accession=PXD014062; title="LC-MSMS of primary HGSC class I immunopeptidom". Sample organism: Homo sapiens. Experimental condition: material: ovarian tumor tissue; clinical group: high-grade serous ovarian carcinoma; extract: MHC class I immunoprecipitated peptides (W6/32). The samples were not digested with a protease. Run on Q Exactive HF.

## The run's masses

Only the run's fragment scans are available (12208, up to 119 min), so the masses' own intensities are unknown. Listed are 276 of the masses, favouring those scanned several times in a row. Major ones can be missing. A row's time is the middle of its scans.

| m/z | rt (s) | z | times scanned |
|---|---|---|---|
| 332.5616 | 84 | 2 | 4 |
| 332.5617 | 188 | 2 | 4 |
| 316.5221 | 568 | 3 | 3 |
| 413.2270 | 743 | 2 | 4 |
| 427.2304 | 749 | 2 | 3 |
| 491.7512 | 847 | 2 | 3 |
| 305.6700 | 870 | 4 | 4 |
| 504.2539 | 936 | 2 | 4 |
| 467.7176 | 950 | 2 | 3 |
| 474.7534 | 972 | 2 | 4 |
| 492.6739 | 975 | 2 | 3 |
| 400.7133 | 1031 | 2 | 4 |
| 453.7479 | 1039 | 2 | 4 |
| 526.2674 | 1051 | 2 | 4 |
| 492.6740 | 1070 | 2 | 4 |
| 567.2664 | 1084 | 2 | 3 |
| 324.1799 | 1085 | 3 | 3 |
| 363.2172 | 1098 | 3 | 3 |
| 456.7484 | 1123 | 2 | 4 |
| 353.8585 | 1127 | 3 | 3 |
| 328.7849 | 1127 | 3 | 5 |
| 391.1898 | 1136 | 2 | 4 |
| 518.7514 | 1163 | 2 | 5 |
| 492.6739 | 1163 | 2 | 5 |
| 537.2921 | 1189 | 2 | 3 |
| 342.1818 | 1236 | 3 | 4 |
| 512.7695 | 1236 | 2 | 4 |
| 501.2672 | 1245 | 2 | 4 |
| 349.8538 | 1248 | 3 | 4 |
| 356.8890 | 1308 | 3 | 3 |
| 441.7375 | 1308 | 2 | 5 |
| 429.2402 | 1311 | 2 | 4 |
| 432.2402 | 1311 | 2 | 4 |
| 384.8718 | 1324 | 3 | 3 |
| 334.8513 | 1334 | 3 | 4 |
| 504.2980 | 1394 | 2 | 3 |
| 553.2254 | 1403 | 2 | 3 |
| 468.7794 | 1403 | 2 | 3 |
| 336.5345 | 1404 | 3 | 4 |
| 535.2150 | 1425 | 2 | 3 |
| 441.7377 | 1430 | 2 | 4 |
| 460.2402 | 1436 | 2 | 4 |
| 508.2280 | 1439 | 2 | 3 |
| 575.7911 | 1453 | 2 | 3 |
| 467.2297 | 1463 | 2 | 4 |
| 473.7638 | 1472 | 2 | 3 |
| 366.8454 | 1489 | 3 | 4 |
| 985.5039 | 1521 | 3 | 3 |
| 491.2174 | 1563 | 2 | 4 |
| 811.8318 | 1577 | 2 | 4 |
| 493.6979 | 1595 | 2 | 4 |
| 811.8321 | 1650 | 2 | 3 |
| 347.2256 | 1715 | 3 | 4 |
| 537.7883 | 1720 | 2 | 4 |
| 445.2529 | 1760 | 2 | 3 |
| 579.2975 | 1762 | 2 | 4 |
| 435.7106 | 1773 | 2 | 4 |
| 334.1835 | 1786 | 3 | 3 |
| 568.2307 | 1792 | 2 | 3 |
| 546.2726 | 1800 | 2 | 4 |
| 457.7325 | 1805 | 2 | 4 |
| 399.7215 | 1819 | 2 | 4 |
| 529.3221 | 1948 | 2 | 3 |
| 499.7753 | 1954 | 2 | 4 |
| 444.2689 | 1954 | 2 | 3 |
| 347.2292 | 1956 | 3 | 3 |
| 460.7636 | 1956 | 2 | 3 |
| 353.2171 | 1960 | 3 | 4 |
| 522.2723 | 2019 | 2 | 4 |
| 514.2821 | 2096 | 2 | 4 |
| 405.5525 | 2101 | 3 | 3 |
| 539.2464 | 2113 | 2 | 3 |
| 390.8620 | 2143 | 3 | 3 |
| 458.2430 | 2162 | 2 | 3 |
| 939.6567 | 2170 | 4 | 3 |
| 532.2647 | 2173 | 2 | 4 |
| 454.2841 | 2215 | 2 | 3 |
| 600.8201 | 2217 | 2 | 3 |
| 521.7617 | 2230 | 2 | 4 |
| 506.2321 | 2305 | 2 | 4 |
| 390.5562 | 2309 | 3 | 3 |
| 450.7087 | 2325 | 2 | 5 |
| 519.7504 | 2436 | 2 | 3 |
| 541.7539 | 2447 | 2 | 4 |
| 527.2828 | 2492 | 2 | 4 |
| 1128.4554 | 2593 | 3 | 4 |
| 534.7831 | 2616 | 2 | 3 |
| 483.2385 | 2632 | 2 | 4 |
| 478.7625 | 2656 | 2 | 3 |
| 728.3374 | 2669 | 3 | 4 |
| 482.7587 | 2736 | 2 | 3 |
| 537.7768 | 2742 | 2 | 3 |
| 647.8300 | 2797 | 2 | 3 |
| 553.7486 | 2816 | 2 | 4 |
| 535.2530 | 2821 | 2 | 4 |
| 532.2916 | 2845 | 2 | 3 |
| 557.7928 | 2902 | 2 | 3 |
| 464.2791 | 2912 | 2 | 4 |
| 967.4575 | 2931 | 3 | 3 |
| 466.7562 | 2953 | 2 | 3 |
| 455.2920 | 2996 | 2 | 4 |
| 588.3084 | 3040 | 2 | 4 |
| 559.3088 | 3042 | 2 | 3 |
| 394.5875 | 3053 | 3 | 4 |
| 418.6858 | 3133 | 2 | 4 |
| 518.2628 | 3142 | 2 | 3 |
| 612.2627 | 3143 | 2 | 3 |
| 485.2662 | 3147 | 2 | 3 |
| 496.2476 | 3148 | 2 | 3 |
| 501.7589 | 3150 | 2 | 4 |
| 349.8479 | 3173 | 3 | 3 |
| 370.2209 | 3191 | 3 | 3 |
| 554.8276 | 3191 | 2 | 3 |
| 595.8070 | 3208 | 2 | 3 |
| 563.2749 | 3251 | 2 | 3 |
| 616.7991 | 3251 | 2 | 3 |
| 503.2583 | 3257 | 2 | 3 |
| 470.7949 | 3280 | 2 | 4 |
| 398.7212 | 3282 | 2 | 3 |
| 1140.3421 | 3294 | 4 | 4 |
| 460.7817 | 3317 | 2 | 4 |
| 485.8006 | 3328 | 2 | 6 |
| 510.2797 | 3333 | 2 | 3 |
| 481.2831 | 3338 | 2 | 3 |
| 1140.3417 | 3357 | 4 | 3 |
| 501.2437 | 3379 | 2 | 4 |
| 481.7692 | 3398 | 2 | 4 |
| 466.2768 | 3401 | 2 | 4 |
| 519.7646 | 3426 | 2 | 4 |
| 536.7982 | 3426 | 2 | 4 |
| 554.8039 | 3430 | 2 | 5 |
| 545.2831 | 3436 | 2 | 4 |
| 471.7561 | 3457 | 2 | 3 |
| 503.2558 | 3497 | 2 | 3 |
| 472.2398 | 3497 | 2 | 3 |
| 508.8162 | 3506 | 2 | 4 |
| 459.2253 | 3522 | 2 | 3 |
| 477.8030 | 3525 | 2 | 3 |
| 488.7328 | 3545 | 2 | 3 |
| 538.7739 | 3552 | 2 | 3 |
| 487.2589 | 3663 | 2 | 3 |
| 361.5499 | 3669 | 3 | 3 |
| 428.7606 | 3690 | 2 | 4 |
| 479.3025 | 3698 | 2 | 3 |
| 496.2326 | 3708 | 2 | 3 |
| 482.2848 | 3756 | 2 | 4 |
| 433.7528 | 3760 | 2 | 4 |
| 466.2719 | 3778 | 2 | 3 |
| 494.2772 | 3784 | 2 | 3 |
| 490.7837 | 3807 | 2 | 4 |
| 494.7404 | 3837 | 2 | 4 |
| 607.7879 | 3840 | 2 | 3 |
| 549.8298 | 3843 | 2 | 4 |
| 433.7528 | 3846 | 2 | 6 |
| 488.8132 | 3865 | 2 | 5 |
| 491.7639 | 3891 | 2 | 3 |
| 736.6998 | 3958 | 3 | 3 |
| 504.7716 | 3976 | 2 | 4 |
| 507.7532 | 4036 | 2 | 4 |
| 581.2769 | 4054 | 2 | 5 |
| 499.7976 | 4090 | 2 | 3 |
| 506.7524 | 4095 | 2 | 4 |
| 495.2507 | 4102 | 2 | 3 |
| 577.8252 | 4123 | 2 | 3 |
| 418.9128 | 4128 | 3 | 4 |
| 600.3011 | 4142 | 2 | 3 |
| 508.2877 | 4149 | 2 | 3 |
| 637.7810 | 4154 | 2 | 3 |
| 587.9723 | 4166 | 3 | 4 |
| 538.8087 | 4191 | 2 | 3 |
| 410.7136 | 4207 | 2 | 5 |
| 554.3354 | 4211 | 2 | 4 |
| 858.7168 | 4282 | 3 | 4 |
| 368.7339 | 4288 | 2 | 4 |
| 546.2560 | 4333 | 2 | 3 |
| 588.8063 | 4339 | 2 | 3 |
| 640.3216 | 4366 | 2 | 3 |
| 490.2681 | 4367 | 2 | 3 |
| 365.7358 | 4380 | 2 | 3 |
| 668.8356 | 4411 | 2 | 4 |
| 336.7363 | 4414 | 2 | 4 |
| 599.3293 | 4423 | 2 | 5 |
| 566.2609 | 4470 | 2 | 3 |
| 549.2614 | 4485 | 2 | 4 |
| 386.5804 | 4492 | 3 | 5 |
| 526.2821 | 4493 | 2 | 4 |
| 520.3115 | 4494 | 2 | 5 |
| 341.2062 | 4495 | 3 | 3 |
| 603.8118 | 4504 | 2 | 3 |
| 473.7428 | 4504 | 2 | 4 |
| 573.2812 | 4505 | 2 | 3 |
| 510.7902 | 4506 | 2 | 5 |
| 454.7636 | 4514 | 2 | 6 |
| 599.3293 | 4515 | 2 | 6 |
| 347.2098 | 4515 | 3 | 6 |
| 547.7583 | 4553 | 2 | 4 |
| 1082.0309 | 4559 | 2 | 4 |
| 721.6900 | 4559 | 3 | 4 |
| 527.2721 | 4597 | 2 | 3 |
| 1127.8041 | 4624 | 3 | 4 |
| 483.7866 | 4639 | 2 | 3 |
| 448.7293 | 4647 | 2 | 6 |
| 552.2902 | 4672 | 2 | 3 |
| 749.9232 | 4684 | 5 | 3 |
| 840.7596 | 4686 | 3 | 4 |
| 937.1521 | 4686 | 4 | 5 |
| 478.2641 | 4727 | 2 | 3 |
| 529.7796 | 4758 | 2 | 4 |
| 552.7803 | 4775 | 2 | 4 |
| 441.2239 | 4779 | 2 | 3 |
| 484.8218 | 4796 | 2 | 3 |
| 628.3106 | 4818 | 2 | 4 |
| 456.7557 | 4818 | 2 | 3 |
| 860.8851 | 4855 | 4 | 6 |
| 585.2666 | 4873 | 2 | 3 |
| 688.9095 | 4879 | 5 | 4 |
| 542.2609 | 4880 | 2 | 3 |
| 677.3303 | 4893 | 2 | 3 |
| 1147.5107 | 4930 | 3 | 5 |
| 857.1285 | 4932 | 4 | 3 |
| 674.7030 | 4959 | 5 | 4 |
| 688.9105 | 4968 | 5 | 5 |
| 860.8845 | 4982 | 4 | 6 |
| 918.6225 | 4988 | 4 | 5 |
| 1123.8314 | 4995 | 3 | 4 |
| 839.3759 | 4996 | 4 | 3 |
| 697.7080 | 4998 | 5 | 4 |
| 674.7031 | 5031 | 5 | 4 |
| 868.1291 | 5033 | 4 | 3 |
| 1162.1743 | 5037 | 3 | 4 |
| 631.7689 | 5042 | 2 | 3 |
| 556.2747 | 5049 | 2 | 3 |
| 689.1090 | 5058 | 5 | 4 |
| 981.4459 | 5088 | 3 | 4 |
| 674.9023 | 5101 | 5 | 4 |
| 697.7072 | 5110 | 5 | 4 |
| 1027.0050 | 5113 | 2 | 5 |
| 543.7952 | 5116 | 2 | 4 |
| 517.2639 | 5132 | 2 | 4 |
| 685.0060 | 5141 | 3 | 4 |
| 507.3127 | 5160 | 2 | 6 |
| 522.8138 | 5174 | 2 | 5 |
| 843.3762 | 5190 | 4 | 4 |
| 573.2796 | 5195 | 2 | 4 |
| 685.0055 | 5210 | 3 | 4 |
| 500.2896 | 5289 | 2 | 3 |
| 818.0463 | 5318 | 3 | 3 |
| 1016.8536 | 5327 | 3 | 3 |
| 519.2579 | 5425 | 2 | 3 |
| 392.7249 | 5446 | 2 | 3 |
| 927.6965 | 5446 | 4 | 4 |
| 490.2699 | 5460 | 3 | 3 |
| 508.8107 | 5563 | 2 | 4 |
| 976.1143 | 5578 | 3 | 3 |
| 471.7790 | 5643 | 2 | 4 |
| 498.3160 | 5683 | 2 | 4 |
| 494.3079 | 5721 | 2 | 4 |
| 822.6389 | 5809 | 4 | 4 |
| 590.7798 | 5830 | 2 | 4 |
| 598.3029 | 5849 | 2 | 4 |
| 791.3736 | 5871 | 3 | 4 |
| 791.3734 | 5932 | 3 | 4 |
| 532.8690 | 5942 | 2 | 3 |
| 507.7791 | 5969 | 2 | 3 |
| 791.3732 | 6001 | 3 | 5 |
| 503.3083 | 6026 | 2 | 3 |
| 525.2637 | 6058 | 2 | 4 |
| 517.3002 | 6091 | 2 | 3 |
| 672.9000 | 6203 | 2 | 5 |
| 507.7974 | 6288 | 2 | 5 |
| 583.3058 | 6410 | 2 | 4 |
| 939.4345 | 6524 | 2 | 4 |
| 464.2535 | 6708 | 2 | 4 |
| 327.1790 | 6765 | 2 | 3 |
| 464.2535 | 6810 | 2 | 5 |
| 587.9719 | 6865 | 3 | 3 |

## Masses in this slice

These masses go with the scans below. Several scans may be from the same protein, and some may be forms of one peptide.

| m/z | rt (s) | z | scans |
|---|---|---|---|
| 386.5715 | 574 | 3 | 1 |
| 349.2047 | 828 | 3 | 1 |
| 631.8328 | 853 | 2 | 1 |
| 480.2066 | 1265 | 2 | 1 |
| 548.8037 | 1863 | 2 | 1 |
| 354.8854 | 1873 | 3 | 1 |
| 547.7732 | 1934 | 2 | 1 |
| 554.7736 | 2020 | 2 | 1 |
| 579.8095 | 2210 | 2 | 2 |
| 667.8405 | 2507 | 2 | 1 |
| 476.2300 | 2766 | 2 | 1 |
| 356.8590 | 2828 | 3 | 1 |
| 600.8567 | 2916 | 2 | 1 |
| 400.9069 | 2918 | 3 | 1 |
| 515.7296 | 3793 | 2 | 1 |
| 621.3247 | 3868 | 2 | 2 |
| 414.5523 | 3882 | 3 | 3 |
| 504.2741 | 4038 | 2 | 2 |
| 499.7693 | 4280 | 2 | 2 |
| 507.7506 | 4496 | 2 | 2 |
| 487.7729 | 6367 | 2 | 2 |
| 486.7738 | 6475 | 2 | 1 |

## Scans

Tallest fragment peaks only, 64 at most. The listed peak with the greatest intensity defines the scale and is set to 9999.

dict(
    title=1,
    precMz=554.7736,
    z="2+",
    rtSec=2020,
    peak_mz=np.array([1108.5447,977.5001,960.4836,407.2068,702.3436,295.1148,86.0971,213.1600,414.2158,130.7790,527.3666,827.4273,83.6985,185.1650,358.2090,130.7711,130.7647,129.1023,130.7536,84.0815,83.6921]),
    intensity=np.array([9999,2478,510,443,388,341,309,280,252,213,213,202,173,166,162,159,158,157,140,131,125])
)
Interpretation: SRSELETRM, 0.60
Assignments: [(407.21, "y3"), (702.34, "b6"), (1108.54, "prec"), (86.10, "immonium L/I")]

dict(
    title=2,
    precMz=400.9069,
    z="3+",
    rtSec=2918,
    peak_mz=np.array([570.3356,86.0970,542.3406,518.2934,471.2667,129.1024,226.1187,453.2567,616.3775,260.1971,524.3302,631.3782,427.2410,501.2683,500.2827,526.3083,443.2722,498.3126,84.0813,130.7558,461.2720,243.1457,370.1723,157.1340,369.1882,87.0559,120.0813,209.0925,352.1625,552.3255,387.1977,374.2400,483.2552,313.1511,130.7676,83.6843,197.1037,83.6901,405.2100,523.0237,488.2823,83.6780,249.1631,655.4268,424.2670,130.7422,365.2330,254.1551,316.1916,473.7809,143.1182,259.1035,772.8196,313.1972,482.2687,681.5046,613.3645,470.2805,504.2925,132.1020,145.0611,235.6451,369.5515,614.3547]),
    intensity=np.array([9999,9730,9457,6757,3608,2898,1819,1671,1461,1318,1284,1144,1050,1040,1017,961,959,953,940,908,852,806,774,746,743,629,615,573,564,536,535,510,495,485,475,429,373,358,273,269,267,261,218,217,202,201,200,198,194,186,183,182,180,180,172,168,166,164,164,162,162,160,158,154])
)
Interpretation: GRVGTVIGSNKL, 0.99
Assignments: [(132.10, "y1"), (260.20, "y2"), (374.24, "y3"), (461.27, "y4"), (518.29, "y5"), (631.38, "y6"), (316.19, "y6 2+"), (313.20, "b3"), (471.27, "b5"), (570.34, "b6"), (500.28, "y5-H2O"), (501.27, "y5-NH3"), (613.36, "y6-H2O"), (614.35, "y6-NH3"), (197.10, "b2-NH3"), (453.26, "b5-H2O"), (552.33, "b6-H2O"), (526.31, "b11-H2O 2+"), (443.27, "a5"), (542.34, "a6"), (145.06, "internal GS"), (243.15, "internal NK"), (259.10, "internal GSN"), (387.20, "internal GSNK"), (84.08, "immonium K-NH3"), (86.10, "immonium L/I"), (87.06, "immonium N")]

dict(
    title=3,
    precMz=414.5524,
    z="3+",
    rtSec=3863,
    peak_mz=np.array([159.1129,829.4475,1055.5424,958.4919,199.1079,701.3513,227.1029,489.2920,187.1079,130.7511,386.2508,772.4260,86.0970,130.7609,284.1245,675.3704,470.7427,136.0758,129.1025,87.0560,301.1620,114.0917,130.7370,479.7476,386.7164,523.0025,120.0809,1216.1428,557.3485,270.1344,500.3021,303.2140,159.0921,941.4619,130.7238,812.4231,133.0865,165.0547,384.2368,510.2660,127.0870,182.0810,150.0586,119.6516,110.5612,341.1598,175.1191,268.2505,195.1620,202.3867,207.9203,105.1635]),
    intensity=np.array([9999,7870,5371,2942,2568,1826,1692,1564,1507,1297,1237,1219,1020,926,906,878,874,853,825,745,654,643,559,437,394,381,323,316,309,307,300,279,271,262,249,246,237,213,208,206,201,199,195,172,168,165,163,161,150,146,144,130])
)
Interpretation: SVPEGPWWRK, 0.99
Assignments: [(303.21, "y2"), (489.29, "y3"), (675.37, "y4"), (772.43, "y5"), (386.72, "y5 2+"), (829.45, "y6"), (958.49, "y7"), (479.75, "y7 2+"), (1055.54, "y8"), (187.11, "b2"), (129.10, "y1-H2O"), (812.42, "y6-NH3"), (941.46, "y7-NH3"), (470.74, "y7-H2O 2+"), (159.11, "a2"), (199.11, "internal PE-CO"), (227.10, "internal PE"), (284.12, "internal PEG"), (341.16, "internal GPW"), (159.09, "immonium W")]

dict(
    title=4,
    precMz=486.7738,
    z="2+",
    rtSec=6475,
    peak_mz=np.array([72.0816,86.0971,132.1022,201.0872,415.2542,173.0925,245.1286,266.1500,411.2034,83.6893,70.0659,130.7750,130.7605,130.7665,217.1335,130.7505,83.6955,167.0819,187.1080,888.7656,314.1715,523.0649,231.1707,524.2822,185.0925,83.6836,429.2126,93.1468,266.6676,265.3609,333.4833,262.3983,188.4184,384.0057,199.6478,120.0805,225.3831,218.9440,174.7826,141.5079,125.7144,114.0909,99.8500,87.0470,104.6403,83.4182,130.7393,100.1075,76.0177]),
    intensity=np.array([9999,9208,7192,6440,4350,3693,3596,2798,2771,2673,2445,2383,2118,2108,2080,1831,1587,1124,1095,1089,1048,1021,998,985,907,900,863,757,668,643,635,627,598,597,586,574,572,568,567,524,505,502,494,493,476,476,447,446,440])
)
Interpretation: AELPFPSVL, 0.99
Assignments: [(132.10, "y1"), (231.17, "y2"), (415.25, "y4"), (201.09, "b2"), (314.17, "b3"), (114.09, "y1-H2O"), (173.09, "a2"), (167.08, "internal PS-H2O"), (185.09, "internal PS"), (187.11, "internal SV"), (217.13, "internal PF-CO"), (245.13, "internal PF"), (429.21, "internal PFPS"), (70.07, "immonium P"), (72.08, "immonium V"), (86.10, "immonium L/I"), (120.08, "immonium F")]

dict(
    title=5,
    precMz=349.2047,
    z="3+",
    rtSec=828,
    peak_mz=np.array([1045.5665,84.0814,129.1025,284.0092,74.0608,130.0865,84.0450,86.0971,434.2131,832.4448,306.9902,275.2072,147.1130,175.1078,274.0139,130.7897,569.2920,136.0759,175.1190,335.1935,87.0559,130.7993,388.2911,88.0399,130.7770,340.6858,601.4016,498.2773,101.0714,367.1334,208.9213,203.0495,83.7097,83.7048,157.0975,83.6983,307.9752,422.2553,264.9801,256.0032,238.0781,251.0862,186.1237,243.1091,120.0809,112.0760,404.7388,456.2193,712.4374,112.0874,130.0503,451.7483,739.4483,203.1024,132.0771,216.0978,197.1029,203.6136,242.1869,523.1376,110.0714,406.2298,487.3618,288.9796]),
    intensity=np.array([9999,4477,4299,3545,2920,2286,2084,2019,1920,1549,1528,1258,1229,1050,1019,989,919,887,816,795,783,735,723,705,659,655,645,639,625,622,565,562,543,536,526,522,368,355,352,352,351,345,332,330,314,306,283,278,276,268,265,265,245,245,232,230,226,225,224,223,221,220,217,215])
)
Interpretation: TTNQNVIKK, 0.99
Assignments: [(147.11, "y1"), (74.06, "y1 2+"), (275.21, "y2"), (388.29, "y3"), (487.36, "y4"), (601.40, "y5"), (422.26, "y7 2+"), (203.10, "b2"), (129.10, "y1-H2O"), (130.09, "y1-NH3"), (712.44, "y6-NH3"), (175.11, "a2"), (456.22, "internal NQNV"), (84.05, "immonium Q-NH3"), (84.08, "immonium K-NH3"), (86.10, "immonium L/I"), (87.06, "immonium N"), (101.07, "immonium Q")]

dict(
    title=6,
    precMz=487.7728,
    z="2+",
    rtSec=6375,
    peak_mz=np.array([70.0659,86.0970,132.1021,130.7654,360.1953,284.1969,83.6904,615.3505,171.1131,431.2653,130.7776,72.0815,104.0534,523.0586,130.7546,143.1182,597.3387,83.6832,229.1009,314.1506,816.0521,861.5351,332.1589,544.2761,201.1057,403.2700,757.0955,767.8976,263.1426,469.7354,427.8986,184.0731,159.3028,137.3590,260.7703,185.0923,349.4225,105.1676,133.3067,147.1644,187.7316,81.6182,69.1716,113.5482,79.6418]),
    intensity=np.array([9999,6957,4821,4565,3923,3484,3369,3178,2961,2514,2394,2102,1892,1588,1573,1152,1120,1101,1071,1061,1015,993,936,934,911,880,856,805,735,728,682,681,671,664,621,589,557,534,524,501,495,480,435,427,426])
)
Interpretation: VAIFPSPML, 0.99
Assignments: [(132.10, "y1"), (263.14, "y2"), (360.20, "y3"), (544.28, "y5"), (171.11, "b2"), (284.20, "b3"), (431.27, "b4"), (615.35, "b6"), (597.34, "b6-H2O"), (143.12, "a2"), (403.27, "a4"), (185.09, "internal PS"), (201.11, "internal PM-CO"), (229.10, "internal PM"), (314.15, "internal FPS-H2O"), (332.16, "internal FPS"), (70.07, "immonium P"), (72.08, "immonium V"), (86.10, "immonium L/I"), (104.05, "immonium M")]

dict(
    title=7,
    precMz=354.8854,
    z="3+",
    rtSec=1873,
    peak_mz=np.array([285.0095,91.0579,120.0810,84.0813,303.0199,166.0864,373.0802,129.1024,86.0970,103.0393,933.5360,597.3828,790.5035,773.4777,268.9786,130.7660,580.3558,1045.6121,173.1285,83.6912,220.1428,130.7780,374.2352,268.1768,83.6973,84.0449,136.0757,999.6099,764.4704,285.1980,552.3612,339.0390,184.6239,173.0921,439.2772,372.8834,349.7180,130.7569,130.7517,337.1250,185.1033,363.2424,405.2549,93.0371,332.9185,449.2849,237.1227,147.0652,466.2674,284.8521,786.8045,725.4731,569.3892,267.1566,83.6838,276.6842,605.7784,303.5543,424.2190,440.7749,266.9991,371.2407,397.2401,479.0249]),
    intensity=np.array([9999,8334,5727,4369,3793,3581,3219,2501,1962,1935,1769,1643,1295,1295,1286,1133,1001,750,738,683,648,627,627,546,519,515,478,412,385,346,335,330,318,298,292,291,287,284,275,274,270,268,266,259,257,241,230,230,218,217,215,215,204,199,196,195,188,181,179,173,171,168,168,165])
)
Interpretation: KRQAIKTAF, 0.99
Assignments: [(166.09, "y1"), (237.12, "y2"), (466.27, "y4"), (597.38, "b5"), (725.47, "b6"), (363.24, "b6 2+"), (449.28, "b8 2+"), (268.18, "b2-NH3"), (580.36, "b5-NH3"), (405.25, "b7-NH3 2+"), (440.77, "b8-NH3 2+"), (569.39, "a5"), (84.04, "immonium Q-NH3"), (84.08, "immonium K-NH3"), (86.10, "immonium L/I"), (120.08, "immonium F")]

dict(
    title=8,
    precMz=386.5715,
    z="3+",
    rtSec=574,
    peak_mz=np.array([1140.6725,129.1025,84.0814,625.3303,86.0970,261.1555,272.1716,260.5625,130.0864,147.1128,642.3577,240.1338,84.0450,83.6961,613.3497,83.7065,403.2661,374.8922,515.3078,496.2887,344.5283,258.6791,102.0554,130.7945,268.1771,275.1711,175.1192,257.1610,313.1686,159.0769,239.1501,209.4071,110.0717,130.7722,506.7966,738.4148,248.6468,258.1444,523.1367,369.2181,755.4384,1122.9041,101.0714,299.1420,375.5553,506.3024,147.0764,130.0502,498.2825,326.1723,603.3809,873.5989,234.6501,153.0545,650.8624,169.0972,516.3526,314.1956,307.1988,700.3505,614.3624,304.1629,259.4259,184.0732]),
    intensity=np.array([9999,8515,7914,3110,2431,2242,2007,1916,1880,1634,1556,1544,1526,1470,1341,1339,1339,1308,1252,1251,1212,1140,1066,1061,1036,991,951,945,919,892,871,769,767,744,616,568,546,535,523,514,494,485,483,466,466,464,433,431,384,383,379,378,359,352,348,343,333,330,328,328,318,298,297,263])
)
Interpretation: KRVEEIKQK, 0.85; else KRVEELKKQ, 0.15
Assignments (top candidate): [(147.11, "y1"), (275.17, "y2"), (403.27, "y3"), (516.35, "y4"), (258.68, "y4 2+"), (515.31, "y8 2+"), (257.16, "b4 2+"), (642.36, "b5"), (755.44, "b6"), (506.30, "b8 2+"), (129.10, "y1-H2O"), (130.09, "y1-NH3"), (258.14, "y2-NH3"), (314.20, "y5-H2O 2+"), (506.80, "y8-NH3 2+"), (268.18, "b2-NH3"), (496.29, "b4-NH3"), (248.65, "b4-NH3 2+"), (625.33, "b5-NH3"), (313.17, "b5-NH3 2+"), (738.41, "b6-NH3"), (369.22, "b6-H2O 2+"), (614.36, "a5"), (84.05, "immonium E-H2O"), (84.08, "immonium K-NH3"), (86.10, "immonium L/I"), (101.07, "immonium Q"), (102.06, "immonium E")]

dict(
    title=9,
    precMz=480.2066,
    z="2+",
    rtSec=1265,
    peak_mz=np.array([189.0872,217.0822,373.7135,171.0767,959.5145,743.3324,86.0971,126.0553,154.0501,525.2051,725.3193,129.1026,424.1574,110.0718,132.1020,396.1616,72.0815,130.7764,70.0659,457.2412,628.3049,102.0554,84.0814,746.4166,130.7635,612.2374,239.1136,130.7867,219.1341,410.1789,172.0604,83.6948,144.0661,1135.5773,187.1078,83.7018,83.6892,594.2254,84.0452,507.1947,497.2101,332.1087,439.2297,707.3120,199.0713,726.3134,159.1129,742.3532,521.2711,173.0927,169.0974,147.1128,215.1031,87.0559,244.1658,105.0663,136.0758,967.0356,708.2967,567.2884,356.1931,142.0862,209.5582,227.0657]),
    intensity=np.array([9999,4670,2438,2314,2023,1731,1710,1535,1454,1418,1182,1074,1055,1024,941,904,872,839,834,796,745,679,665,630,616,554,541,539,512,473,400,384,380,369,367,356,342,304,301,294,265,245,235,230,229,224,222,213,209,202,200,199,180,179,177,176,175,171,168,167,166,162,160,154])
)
Interpretation: SEDGNHTSL, 0.99
Assignments: [(132.10, "y1"), (219.13, "y2"), (457.24, "y4"), (628.30, "y6"), (743.33, "y7"), (217.08, "b2"), (332.11, "b3"), (439.23, "y4-H2O"), (725.32, "y7-H2O"), (199.07, "b2-H2O"), (189.09, "a2"), (239.11, "internal HT"), (410.18, "internal GNHT"), (424.16, "internal DGNH"), (84.05, "immonium E-H2O"), (86.10, "immonium L/I"), (87.06, "immonium N"), (102.06, "immonium E"), (110.07, "immonium H")]

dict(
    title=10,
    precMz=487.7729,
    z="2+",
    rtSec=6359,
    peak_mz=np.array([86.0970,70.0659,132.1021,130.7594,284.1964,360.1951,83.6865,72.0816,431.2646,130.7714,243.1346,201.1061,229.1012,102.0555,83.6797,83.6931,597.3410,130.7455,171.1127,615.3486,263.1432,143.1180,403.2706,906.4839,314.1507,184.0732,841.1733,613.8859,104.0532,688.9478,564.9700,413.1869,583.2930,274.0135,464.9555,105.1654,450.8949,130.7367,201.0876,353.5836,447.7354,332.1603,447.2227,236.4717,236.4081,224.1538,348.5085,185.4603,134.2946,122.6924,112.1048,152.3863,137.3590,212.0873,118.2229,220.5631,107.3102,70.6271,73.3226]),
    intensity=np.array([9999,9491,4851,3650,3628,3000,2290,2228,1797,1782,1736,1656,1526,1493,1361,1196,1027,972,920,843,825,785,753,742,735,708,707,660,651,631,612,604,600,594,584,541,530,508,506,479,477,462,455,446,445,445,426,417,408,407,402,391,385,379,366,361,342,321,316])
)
The same precursor as scan 6 and at about the same time. Recurring here: scan 6's b2, b3, b4, b6, y1, y2 and y3.
Interpretation: VAIFPSPML, 0.99
Assignments: [(132.10, "y1"), (263.14, "y2"), (360.20, "y3"), (447.22, "y4"), (171.11, "b2"), (284.20, "b3"), (431.26, "b4"), (615.35, "b6"), (597.34, "b6-H2O"), (143.12, "a2"), (403.27, "a4"), (201.11, "internal PM-CO"), (229.10, "internal PM"), (314.15, "internal FPS-H2O"), (332.16, "internal FPS"), (413.19, "internal PSPM"), (70.07, "immonium P"), (72.08, "immonium V"), (86.10, "immonium L/I"), (104.05, "immonium M")]

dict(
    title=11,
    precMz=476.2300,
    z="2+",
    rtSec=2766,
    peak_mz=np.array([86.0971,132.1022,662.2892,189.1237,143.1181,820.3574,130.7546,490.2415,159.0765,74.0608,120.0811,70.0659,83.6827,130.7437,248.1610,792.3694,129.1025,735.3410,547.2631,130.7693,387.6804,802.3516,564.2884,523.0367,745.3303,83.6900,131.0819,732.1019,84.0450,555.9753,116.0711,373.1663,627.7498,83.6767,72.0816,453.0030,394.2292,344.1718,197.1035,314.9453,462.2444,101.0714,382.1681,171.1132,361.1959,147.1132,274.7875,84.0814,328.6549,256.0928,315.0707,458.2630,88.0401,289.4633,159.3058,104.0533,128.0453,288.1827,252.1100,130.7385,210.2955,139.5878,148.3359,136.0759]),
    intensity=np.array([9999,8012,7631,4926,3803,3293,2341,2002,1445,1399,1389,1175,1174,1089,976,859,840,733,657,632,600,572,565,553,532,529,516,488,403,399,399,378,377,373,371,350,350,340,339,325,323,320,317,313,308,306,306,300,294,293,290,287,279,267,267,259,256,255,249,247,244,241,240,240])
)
Interpretation: GRFEGDTGL, 0.99
Assignments: [(132.10, "y1"), (189.12, "y2"), (361.20, "b3"), (490.24, "b4"), (547.26, "b5"), (662.29, "b6"), (382.17, "b7 2+"), (820.36, "b8"), (171.11, "y2-H2O"), (197.10, "b2-NH3"), (344.17, "b3-NH3"), (745.33, "b7-H2O"), (373.17, "b7-H2O 2+"), (802.35, "b8-H2O"), (462.24, "a4"), (792.37, "a8"), (131.08, "internal TG-CO"), (159.08, "internal TG"), (74.06, "immonium T"), (84.05, "immonium E-H2O"), (86.10, "immonium L/I"), (88.04, "immonium D"), (120.08, "immonium F")]

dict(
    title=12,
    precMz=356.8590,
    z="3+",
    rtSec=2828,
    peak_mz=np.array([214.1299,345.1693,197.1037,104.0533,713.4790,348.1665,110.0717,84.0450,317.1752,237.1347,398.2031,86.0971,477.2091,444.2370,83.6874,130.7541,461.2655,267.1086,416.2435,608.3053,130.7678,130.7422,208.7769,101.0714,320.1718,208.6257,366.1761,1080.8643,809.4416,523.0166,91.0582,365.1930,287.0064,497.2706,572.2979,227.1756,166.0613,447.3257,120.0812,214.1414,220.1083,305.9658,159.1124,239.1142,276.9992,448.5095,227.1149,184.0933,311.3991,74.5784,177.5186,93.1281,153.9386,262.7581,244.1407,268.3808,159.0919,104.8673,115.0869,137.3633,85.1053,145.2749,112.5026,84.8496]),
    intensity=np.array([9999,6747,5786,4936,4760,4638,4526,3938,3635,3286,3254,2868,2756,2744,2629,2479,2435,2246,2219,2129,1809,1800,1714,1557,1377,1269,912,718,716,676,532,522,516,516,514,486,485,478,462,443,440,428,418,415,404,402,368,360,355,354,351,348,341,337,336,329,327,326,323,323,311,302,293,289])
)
Interpretation: GRMVQVHEL, 0.99
Assignments: [(398.20, "y3"), (497.27, "y4"), (214.13, "b2"), (345.17, "b3"), (444.24, "b4"), (572.30, "b5"), (608.31, "y5-NH3"), (197.10, "b2-NH3"), (317.18, "a3"), (416.24, "a4"), (237.13, "internal VH"), (239.11, "internal HE-CO"), (267.11, "internal HE"), (348.17, "internal VHE-H2O"), (365.19, "internal QVH"), (366.18, "internal VHE"), (84.05, "immonium E-H2O"), (86.10, "immonium L/I"), (101.07, "immonium Q"), (104.05, "immonium M"), (110.07, "immonium H")]

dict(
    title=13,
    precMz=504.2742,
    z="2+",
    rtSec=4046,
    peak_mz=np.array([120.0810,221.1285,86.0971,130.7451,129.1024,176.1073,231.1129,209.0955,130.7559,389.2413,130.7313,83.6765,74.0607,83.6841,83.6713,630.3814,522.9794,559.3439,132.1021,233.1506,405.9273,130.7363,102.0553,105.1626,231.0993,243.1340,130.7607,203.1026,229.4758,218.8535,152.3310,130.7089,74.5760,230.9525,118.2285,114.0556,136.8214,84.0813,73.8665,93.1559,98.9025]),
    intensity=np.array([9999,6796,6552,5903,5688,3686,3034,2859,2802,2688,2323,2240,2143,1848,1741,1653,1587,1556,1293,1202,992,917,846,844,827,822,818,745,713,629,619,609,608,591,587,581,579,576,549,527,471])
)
Interpretation: no confident match

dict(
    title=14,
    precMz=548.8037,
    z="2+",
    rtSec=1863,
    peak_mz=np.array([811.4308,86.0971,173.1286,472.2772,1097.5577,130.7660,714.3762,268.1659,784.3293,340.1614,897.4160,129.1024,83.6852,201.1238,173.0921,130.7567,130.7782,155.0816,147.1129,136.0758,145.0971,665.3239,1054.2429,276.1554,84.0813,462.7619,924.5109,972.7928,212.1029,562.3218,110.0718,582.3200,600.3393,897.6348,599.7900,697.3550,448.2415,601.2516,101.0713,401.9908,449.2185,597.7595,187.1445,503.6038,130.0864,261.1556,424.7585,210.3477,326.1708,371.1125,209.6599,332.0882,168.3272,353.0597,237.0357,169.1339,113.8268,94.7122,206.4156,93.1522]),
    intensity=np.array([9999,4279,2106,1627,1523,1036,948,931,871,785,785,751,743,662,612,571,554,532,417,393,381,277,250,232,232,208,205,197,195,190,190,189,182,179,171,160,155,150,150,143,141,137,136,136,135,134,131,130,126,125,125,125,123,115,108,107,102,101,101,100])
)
Interpretation: ATLPNQPVEK, 0.99
Assignments: [(147.11, "y1"), (276.16, "y2"), (472.28, "y4"), (600.34, "y5"), (714.38, "y6"), (811.43, "y7"), (924.51, "y8"), (462.76, "y8 2+"), (173.09, "b2"), (129.10, "y1-H2O"), (130.09, "y1-NH3"), (582.32, "y5-H2O"), (697.36, "y6-NH3"), (155.08, "b2-H2O"), (268.17, "b3-H2O"), (145.10, "a2"), (212.10, "internal PN"), (326.17, "internal PVE"), (340.16, "internal PNQ"), (665.32, "internal PNQPVE"), (84.08, "immonium K-NH3"), (86.10, "immonium L/I"), (101.07, "immonium Q")]

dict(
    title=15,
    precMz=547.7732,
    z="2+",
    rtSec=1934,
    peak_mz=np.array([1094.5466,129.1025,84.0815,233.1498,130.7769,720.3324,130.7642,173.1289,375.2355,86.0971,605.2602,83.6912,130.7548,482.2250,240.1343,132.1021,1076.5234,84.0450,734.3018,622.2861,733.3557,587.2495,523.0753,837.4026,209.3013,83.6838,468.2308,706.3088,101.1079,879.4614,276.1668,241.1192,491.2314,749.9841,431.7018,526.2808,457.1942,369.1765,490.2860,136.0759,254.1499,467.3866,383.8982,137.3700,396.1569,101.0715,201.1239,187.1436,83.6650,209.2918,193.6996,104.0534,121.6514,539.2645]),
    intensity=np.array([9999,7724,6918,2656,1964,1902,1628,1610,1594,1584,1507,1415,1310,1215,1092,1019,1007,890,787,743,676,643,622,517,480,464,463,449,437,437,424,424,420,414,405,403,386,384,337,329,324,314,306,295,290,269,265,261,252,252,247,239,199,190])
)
Interpretation: KEESMKETL, 0.99
Assignments: [(132.10, "y1"), (233.15, "y2"), (490.29, "y4"), (837.40, "y7"), (605.26, "b5"), (733.36, "b6"), (431.70, "b7 2+"), (482.23, "b8 2+"), (240.13, "b2-H2O"), (241.12, "b2-NH3"), (369.18, "b3-H2O"), (457.19, "b4-NH3"), (587.25, "b5-H2O"), (101.11, "a1"), (539.26, "prec-NH3 2+"), (1094.55, "prec"), (84.05, "immonium E-H2O"), (84.08, "immonium K-NH3"), (86.10, "immonium L/I"), (104.05, "immonium M")]

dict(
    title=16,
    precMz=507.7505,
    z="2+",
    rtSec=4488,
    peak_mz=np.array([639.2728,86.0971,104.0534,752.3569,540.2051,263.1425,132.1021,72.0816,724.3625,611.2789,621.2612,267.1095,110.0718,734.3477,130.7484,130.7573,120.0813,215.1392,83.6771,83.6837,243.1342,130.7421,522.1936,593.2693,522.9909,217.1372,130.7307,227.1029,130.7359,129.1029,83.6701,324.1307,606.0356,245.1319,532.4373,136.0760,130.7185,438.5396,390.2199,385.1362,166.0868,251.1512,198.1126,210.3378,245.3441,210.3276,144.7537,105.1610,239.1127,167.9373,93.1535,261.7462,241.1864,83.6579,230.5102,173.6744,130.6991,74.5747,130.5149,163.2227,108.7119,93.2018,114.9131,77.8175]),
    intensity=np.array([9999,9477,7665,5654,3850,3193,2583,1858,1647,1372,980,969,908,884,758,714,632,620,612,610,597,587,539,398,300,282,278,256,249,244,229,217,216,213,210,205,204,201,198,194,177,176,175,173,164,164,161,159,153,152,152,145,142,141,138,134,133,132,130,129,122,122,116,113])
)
Interpretation: HEGTDVIML, 0.99
Assignments: [(132.10, "y1"), (263.14, "y2"), (267.11, "b2"), (324.13, "b3"), (540.21, "b5"), (639.27, "b6"), (752.36, "b7"), (245.13, "y2-H2O"), (522.19, "b5-H2O"), (621.26, "b6-H2O"), (734.35, "b7-H2O"), (239.11, "a2"), (611.28, "a6"), (724.36, "a7"), (72.08, "immonium V"), (86.10, "immonium L/I"), (104.05, "immonium M"), (110.07, "immonium H")]

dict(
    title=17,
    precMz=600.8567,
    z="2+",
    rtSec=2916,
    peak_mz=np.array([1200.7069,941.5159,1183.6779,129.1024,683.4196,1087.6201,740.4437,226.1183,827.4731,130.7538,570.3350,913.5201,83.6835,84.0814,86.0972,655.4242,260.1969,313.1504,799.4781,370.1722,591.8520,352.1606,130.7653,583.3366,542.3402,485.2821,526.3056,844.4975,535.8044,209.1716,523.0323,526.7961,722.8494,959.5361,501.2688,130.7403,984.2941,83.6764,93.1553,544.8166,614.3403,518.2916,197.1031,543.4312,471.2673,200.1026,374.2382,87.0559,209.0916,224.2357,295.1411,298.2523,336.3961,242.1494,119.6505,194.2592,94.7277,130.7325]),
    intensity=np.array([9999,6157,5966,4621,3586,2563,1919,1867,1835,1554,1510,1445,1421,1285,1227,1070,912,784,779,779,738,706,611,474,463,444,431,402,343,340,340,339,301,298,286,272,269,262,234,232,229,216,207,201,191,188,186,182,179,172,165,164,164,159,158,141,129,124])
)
Same neutral mass as scan 2, at another charge and at about the same time. The peaks in common include that scan's b5, b6, y2, y3 and y5.
Interpretation: GRVGTVIGSNKL, 0.99
Assignments: [(260.20, "y2"), (374.24, "y3"), (518.29, "y5"), (471.27, "b5"), (570.34, "b6"), (683.42, "b7"), (740.44, "b8"), (827.47, "b9"), (941.52, "b10"), (501.27, "y5-NH3"), (197.10, "b2-NH3"), (526.31, "b11-H2O 2+"), (526.80, "b11-NH3 2+"), (542.34, "a6"), (655.42, "a7"), (799.48, "a9"), (913.52, "a10"), (591.85, "prec-H2O 2+"), (1200.71, "prec"), (84.08, "immonium K-NH3"), (86.10, "immonium L/I"), (87.06, "immonium N")]

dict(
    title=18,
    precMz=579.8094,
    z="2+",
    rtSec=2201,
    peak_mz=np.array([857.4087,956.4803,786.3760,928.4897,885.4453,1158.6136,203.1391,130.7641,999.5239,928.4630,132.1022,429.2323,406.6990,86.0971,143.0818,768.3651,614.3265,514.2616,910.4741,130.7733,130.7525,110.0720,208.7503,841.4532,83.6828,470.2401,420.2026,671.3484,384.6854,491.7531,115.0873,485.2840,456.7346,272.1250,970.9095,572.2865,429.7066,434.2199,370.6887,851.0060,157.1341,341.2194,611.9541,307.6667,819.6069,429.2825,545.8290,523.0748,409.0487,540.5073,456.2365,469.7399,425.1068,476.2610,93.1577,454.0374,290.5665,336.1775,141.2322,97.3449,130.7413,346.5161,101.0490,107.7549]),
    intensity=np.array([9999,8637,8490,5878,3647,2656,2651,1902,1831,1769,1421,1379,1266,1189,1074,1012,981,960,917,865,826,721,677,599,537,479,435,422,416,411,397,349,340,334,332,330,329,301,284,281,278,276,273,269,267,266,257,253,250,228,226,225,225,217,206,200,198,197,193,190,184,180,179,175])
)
Interpretation: REKAEGDVAAL, 0.99
Assignments: [(132.10, "y1"), (203.14, "y2"), (485.28, "b4"), (614.33, "b5"), (307.67, "b5 2+"), (671.35, "b6"), (336.18, "b6 2+"), (786.38, "b7"), (885.45, "b8"), (956.48, "b9"), (514.26, "b10 2+"), (768.37, "b7-H2O"), (384.69, "b7-H2O 2+"), (434.22, "b8-H2O 2+"), (469.74, "b9-H2O 2+"), (928.49, "a9"), (1158.61, "prec"), (115.09, "internal AA-CO"), (143.08, "internal AA"), (272.13, "internal GDV"), (86.10, "immonium L/I")]

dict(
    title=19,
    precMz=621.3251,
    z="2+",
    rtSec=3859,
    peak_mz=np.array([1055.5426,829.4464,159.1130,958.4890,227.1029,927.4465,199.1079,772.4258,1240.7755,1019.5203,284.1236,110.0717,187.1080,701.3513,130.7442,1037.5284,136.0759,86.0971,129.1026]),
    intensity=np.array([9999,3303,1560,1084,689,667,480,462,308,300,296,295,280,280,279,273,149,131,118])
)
Same neutral mass as scan 3, at another charge and at about the same time. Shared peaks include scan 3's b2, y5, y6, y7 and y8.
Interpretation: SVPEGPWWRK, 0.90
Assignments: [(772.43, "y5"), (829.45, "y6"), (958.49, "y7"), (1055.54, "y8"), (187.11, "b2"), (129.10, "y1-H2O"), (1037.53, "y8-H2O"), (159.11, "a2"), (199.11, "internal PE-CO"), (227.10, "internal PE"), (284.12, "internal PEG")]

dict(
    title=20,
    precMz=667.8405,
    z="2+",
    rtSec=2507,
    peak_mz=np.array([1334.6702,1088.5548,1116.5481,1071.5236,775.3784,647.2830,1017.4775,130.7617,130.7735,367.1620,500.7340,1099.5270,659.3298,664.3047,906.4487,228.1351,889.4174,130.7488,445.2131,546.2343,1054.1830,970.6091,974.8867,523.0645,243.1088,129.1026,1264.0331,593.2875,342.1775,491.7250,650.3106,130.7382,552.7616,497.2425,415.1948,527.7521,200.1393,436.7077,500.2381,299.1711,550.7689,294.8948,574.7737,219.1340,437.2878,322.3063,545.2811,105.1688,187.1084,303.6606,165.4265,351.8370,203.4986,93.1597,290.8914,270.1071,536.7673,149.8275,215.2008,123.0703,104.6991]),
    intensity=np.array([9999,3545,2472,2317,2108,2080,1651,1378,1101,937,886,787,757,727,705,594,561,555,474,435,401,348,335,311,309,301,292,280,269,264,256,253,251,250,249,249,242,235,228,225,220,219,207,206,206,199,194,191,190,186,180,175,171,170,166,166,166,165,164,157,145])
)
Interpretation: REEMTKNQVSL, 0.99
Assignments: [(219.13, "y2"), (415.19, "b3"), (546.23, "b4"), (647.28, "b5"), (775.38, "b6"), (889.42, "b7"), (445.21, "b7 2+"), (1017.48, "b8"), (1116.55, "b9"), (500.24, "b8-H2O 2+"), (500.73, "b8-NH3 2+"), (1099.53, "b9-NH3"), (593.29, "b10-H2O 2+"), (1088.55, "a9"), (659.33, "prec-NH3 2+"), (1334.67, "prec"), (342.18, "internal NQV")]

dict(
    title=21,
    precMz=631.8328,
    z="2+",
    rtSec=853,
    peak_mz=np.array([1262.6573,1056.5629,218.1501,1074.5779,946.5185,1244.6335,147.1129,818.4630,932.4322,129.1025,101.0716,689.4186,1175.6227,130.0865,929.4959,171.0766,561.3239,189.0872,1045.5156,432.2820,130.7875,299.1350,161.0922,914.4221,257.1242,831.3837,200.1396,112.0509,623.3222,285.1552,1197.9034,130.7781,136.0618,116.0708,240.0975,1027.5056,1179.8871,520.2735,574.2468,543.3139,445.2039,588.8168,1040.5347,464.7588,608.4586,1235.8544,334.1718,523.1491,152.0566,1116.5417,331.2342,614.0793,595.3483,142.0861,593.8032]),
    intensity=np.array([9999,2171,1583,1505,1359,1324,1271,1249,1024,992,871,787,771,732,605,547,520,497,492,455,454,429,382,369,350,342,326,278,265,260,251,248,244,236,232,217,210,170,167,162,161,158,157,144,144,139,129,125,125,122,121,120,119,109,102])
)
Interpretation: STQQEKETIAK, 0.99
Assignments: [(147.11, "y1"), (218.15, "y2"), (331.23, "y3"), (432.28, "y4"), (561.32, "y5"), (689.42, "y6"), (818.46, "y7"), (946.52, "y8"), (1074.58, "y9"), (1175.62, "y10"), (189.09, "b2"), (445.20, "b4"), (574.25, "b5"), (831.38, "b7"), (932.43, "b8"), (1045.52, "b9"), (129.10, "y1-H2O"), (130.09, "y1-NH3"), (200.14, "y2-H2O"), (543.31, "y5-H2O"), (929.50, "y8-NH3"), (464.76, "y8-H2O 2+"), (1056.56, "y9-H2O"), (171.08, "b2-H2O"), (299.14, "b3-H2O"), (914.42, "b8-H2O"), (1027.51, "b9-H2O"), (161.09, "a2"), (623.32, "prec-NH3 2+"), (1262.66, "prec"), (257.12, "internal QQ"), (101.07, "immonium Q")]

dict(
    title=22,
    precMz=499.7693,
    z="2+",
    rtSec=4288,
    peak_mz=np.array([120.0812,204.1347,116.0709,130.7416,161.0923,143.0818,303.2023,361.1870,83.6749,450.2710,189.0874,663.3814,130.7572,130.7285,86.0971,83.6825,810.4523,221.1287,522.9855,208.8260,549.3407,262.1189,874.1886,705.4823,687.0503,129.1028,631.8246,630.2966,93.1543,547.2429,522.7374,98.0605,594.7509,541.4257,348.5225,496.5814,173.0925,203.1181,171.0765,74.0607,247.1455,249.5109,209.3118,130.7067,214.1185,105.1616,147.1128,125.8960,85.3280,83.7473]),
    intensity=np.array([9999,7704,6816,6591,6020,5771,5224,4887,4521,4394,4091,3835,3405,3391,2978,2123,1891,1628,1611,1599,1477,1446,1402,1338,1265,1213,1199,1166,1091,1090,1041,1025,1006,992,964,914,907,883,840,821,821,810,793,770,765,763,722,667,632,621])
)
Interpretation: STFNVFVGK, 0.99
Assignments: [(147.11, "y1"), (204.13, "y2"), (303.20, "y3"), (450.27, "y4"), (549.34, "y5"), (663.38, "y6"), (810.45, "y7"), (189.09, "b2"), (129.10, "y1-H2O"), (171.08, "b2-H2O"), (161.09, "a2"), (361.19, "internal FNV"), (74.06, "immonium T"), (120.08, "immonium F")]

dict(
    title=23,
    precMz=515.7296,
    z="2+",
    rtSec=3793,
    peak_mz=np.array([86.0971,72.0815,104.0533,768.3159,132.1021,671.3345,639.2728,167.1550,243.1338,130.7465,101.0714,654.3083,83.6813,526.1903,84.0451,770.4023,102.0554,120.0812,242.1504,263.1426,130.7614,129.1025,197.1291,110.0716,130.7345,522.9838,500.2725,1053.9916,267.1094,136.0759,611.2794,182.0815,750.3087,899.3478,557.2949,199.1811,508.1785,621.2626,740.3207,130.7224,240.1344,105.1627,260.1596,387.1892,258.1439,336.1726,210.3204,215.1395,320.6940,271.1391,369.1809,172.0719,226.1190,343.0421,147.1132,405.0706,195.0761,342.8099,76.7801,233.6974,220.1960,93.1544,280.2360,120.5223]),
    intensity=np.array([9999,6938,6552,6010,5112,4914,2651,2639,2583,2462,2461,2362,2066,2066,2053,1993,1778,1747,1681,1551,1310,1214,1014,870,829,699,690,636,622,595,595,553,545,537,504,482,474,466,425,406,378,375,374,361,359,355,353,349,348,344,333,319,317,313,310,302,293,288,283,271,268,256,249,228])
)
Interpretation: HEGSDIEML, 0.99
Assignments: [(132.10, "y1"), (263.14, "y2"), (267.11, "b2"), (526.19, "b5"), (639.27, "b6"), (768.32, "b7"), (508.18, "b5-H2O"), (621.26, "b6-H2O"), (750.31, "b7-H2O"), (611.28, "a6"), (740.32, "a7"), (215.14, "internal IE-CO"), (243.13, "internal IE"), (84.05, "immonium E-H2O"), (86.10, "immonium L/I"), (102.06, "immonium E"), (104.05, "immonium M"), (110.07, "immonium H")]
Probable second peptide in the scan: KEEIGNVQL (2+, m/z 515.28): b2 258.14, y2 260.16, b3 387.19, b4 500.27, b5 557.29, b6 671.33, b7 770.40

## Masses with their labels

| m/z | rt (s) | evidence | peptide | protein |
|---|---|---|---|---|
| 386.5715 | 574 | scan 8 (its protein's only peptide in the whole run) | KRVEEIKQK | RSL24D1 (rests on one peptide) |
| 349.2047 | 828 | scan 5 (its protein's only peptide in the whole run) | TTNQNVIKK | KIF18A (rests on one peptide) |
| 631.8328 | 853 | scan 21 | STQQEKETIAK | ATP5PB |
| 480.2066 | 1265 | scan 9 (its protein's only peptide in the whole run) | SEDGNHTSL | ZNF354C (rests on one peptide) |
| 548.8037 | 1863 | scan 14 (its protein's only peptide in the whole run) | ATLPNQPVEK | FANCI (rests on one peptide) |
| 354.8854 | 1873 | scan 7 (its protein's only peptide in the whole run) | KRQAIKTAF | ERCC5 (rests on one peptide) |
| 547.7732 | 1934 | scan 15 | KEESMKETL | DHRS4 (or a close relative) |
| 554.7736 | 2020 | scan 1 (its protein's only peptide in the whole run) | SRSELETRM (uncertain) | MSH3, if the peptide is right (rests on one peptide) |
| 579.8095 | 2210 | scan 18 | REKAEGDVAAL | TPM4 |
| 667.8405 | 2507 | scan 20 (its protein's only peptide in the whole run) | REEMTKNQVSL | IGHG2 (or a close relative) (rests on one peptide) |
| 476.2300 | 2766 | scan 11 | GRFEGDTGL | SUPT5H |
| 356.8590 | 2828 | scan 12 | GRMVQVHEL | SEC23B (or a close relative) |
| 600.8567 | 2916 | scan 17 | GRVGTVIGSNKL | PARP1 |
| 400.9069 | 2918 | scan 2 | GRVGTVIGSNKL | PARP1 |
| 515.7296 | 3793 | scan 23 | HEGSDIEML | CCPG1 |
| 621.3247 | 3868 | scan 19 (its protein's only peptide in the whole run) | SVPEGPWWRK | ABCG1 (rests on one peptide) |
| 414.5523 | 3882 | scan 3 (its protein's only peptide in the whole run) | SVPEGPWWRK | ABCG1 (rests on one peptide) |
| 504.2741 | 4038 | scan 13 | unassigned | - |
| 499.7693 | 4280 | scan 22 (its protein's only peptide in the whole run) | STFNVFVGK | FKBP9 (rests on one peptide) |
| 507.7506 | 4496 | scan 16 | HEGTDVIML | AP3D1 |
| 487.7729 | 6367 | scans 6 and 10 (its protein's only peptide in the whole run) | VAIFPSPML | PAPSS2 (rests on one peptide) |
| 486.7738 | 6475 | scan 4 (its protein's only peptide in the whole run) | AELPFPSVL | MEDAG (rests on one peptide) |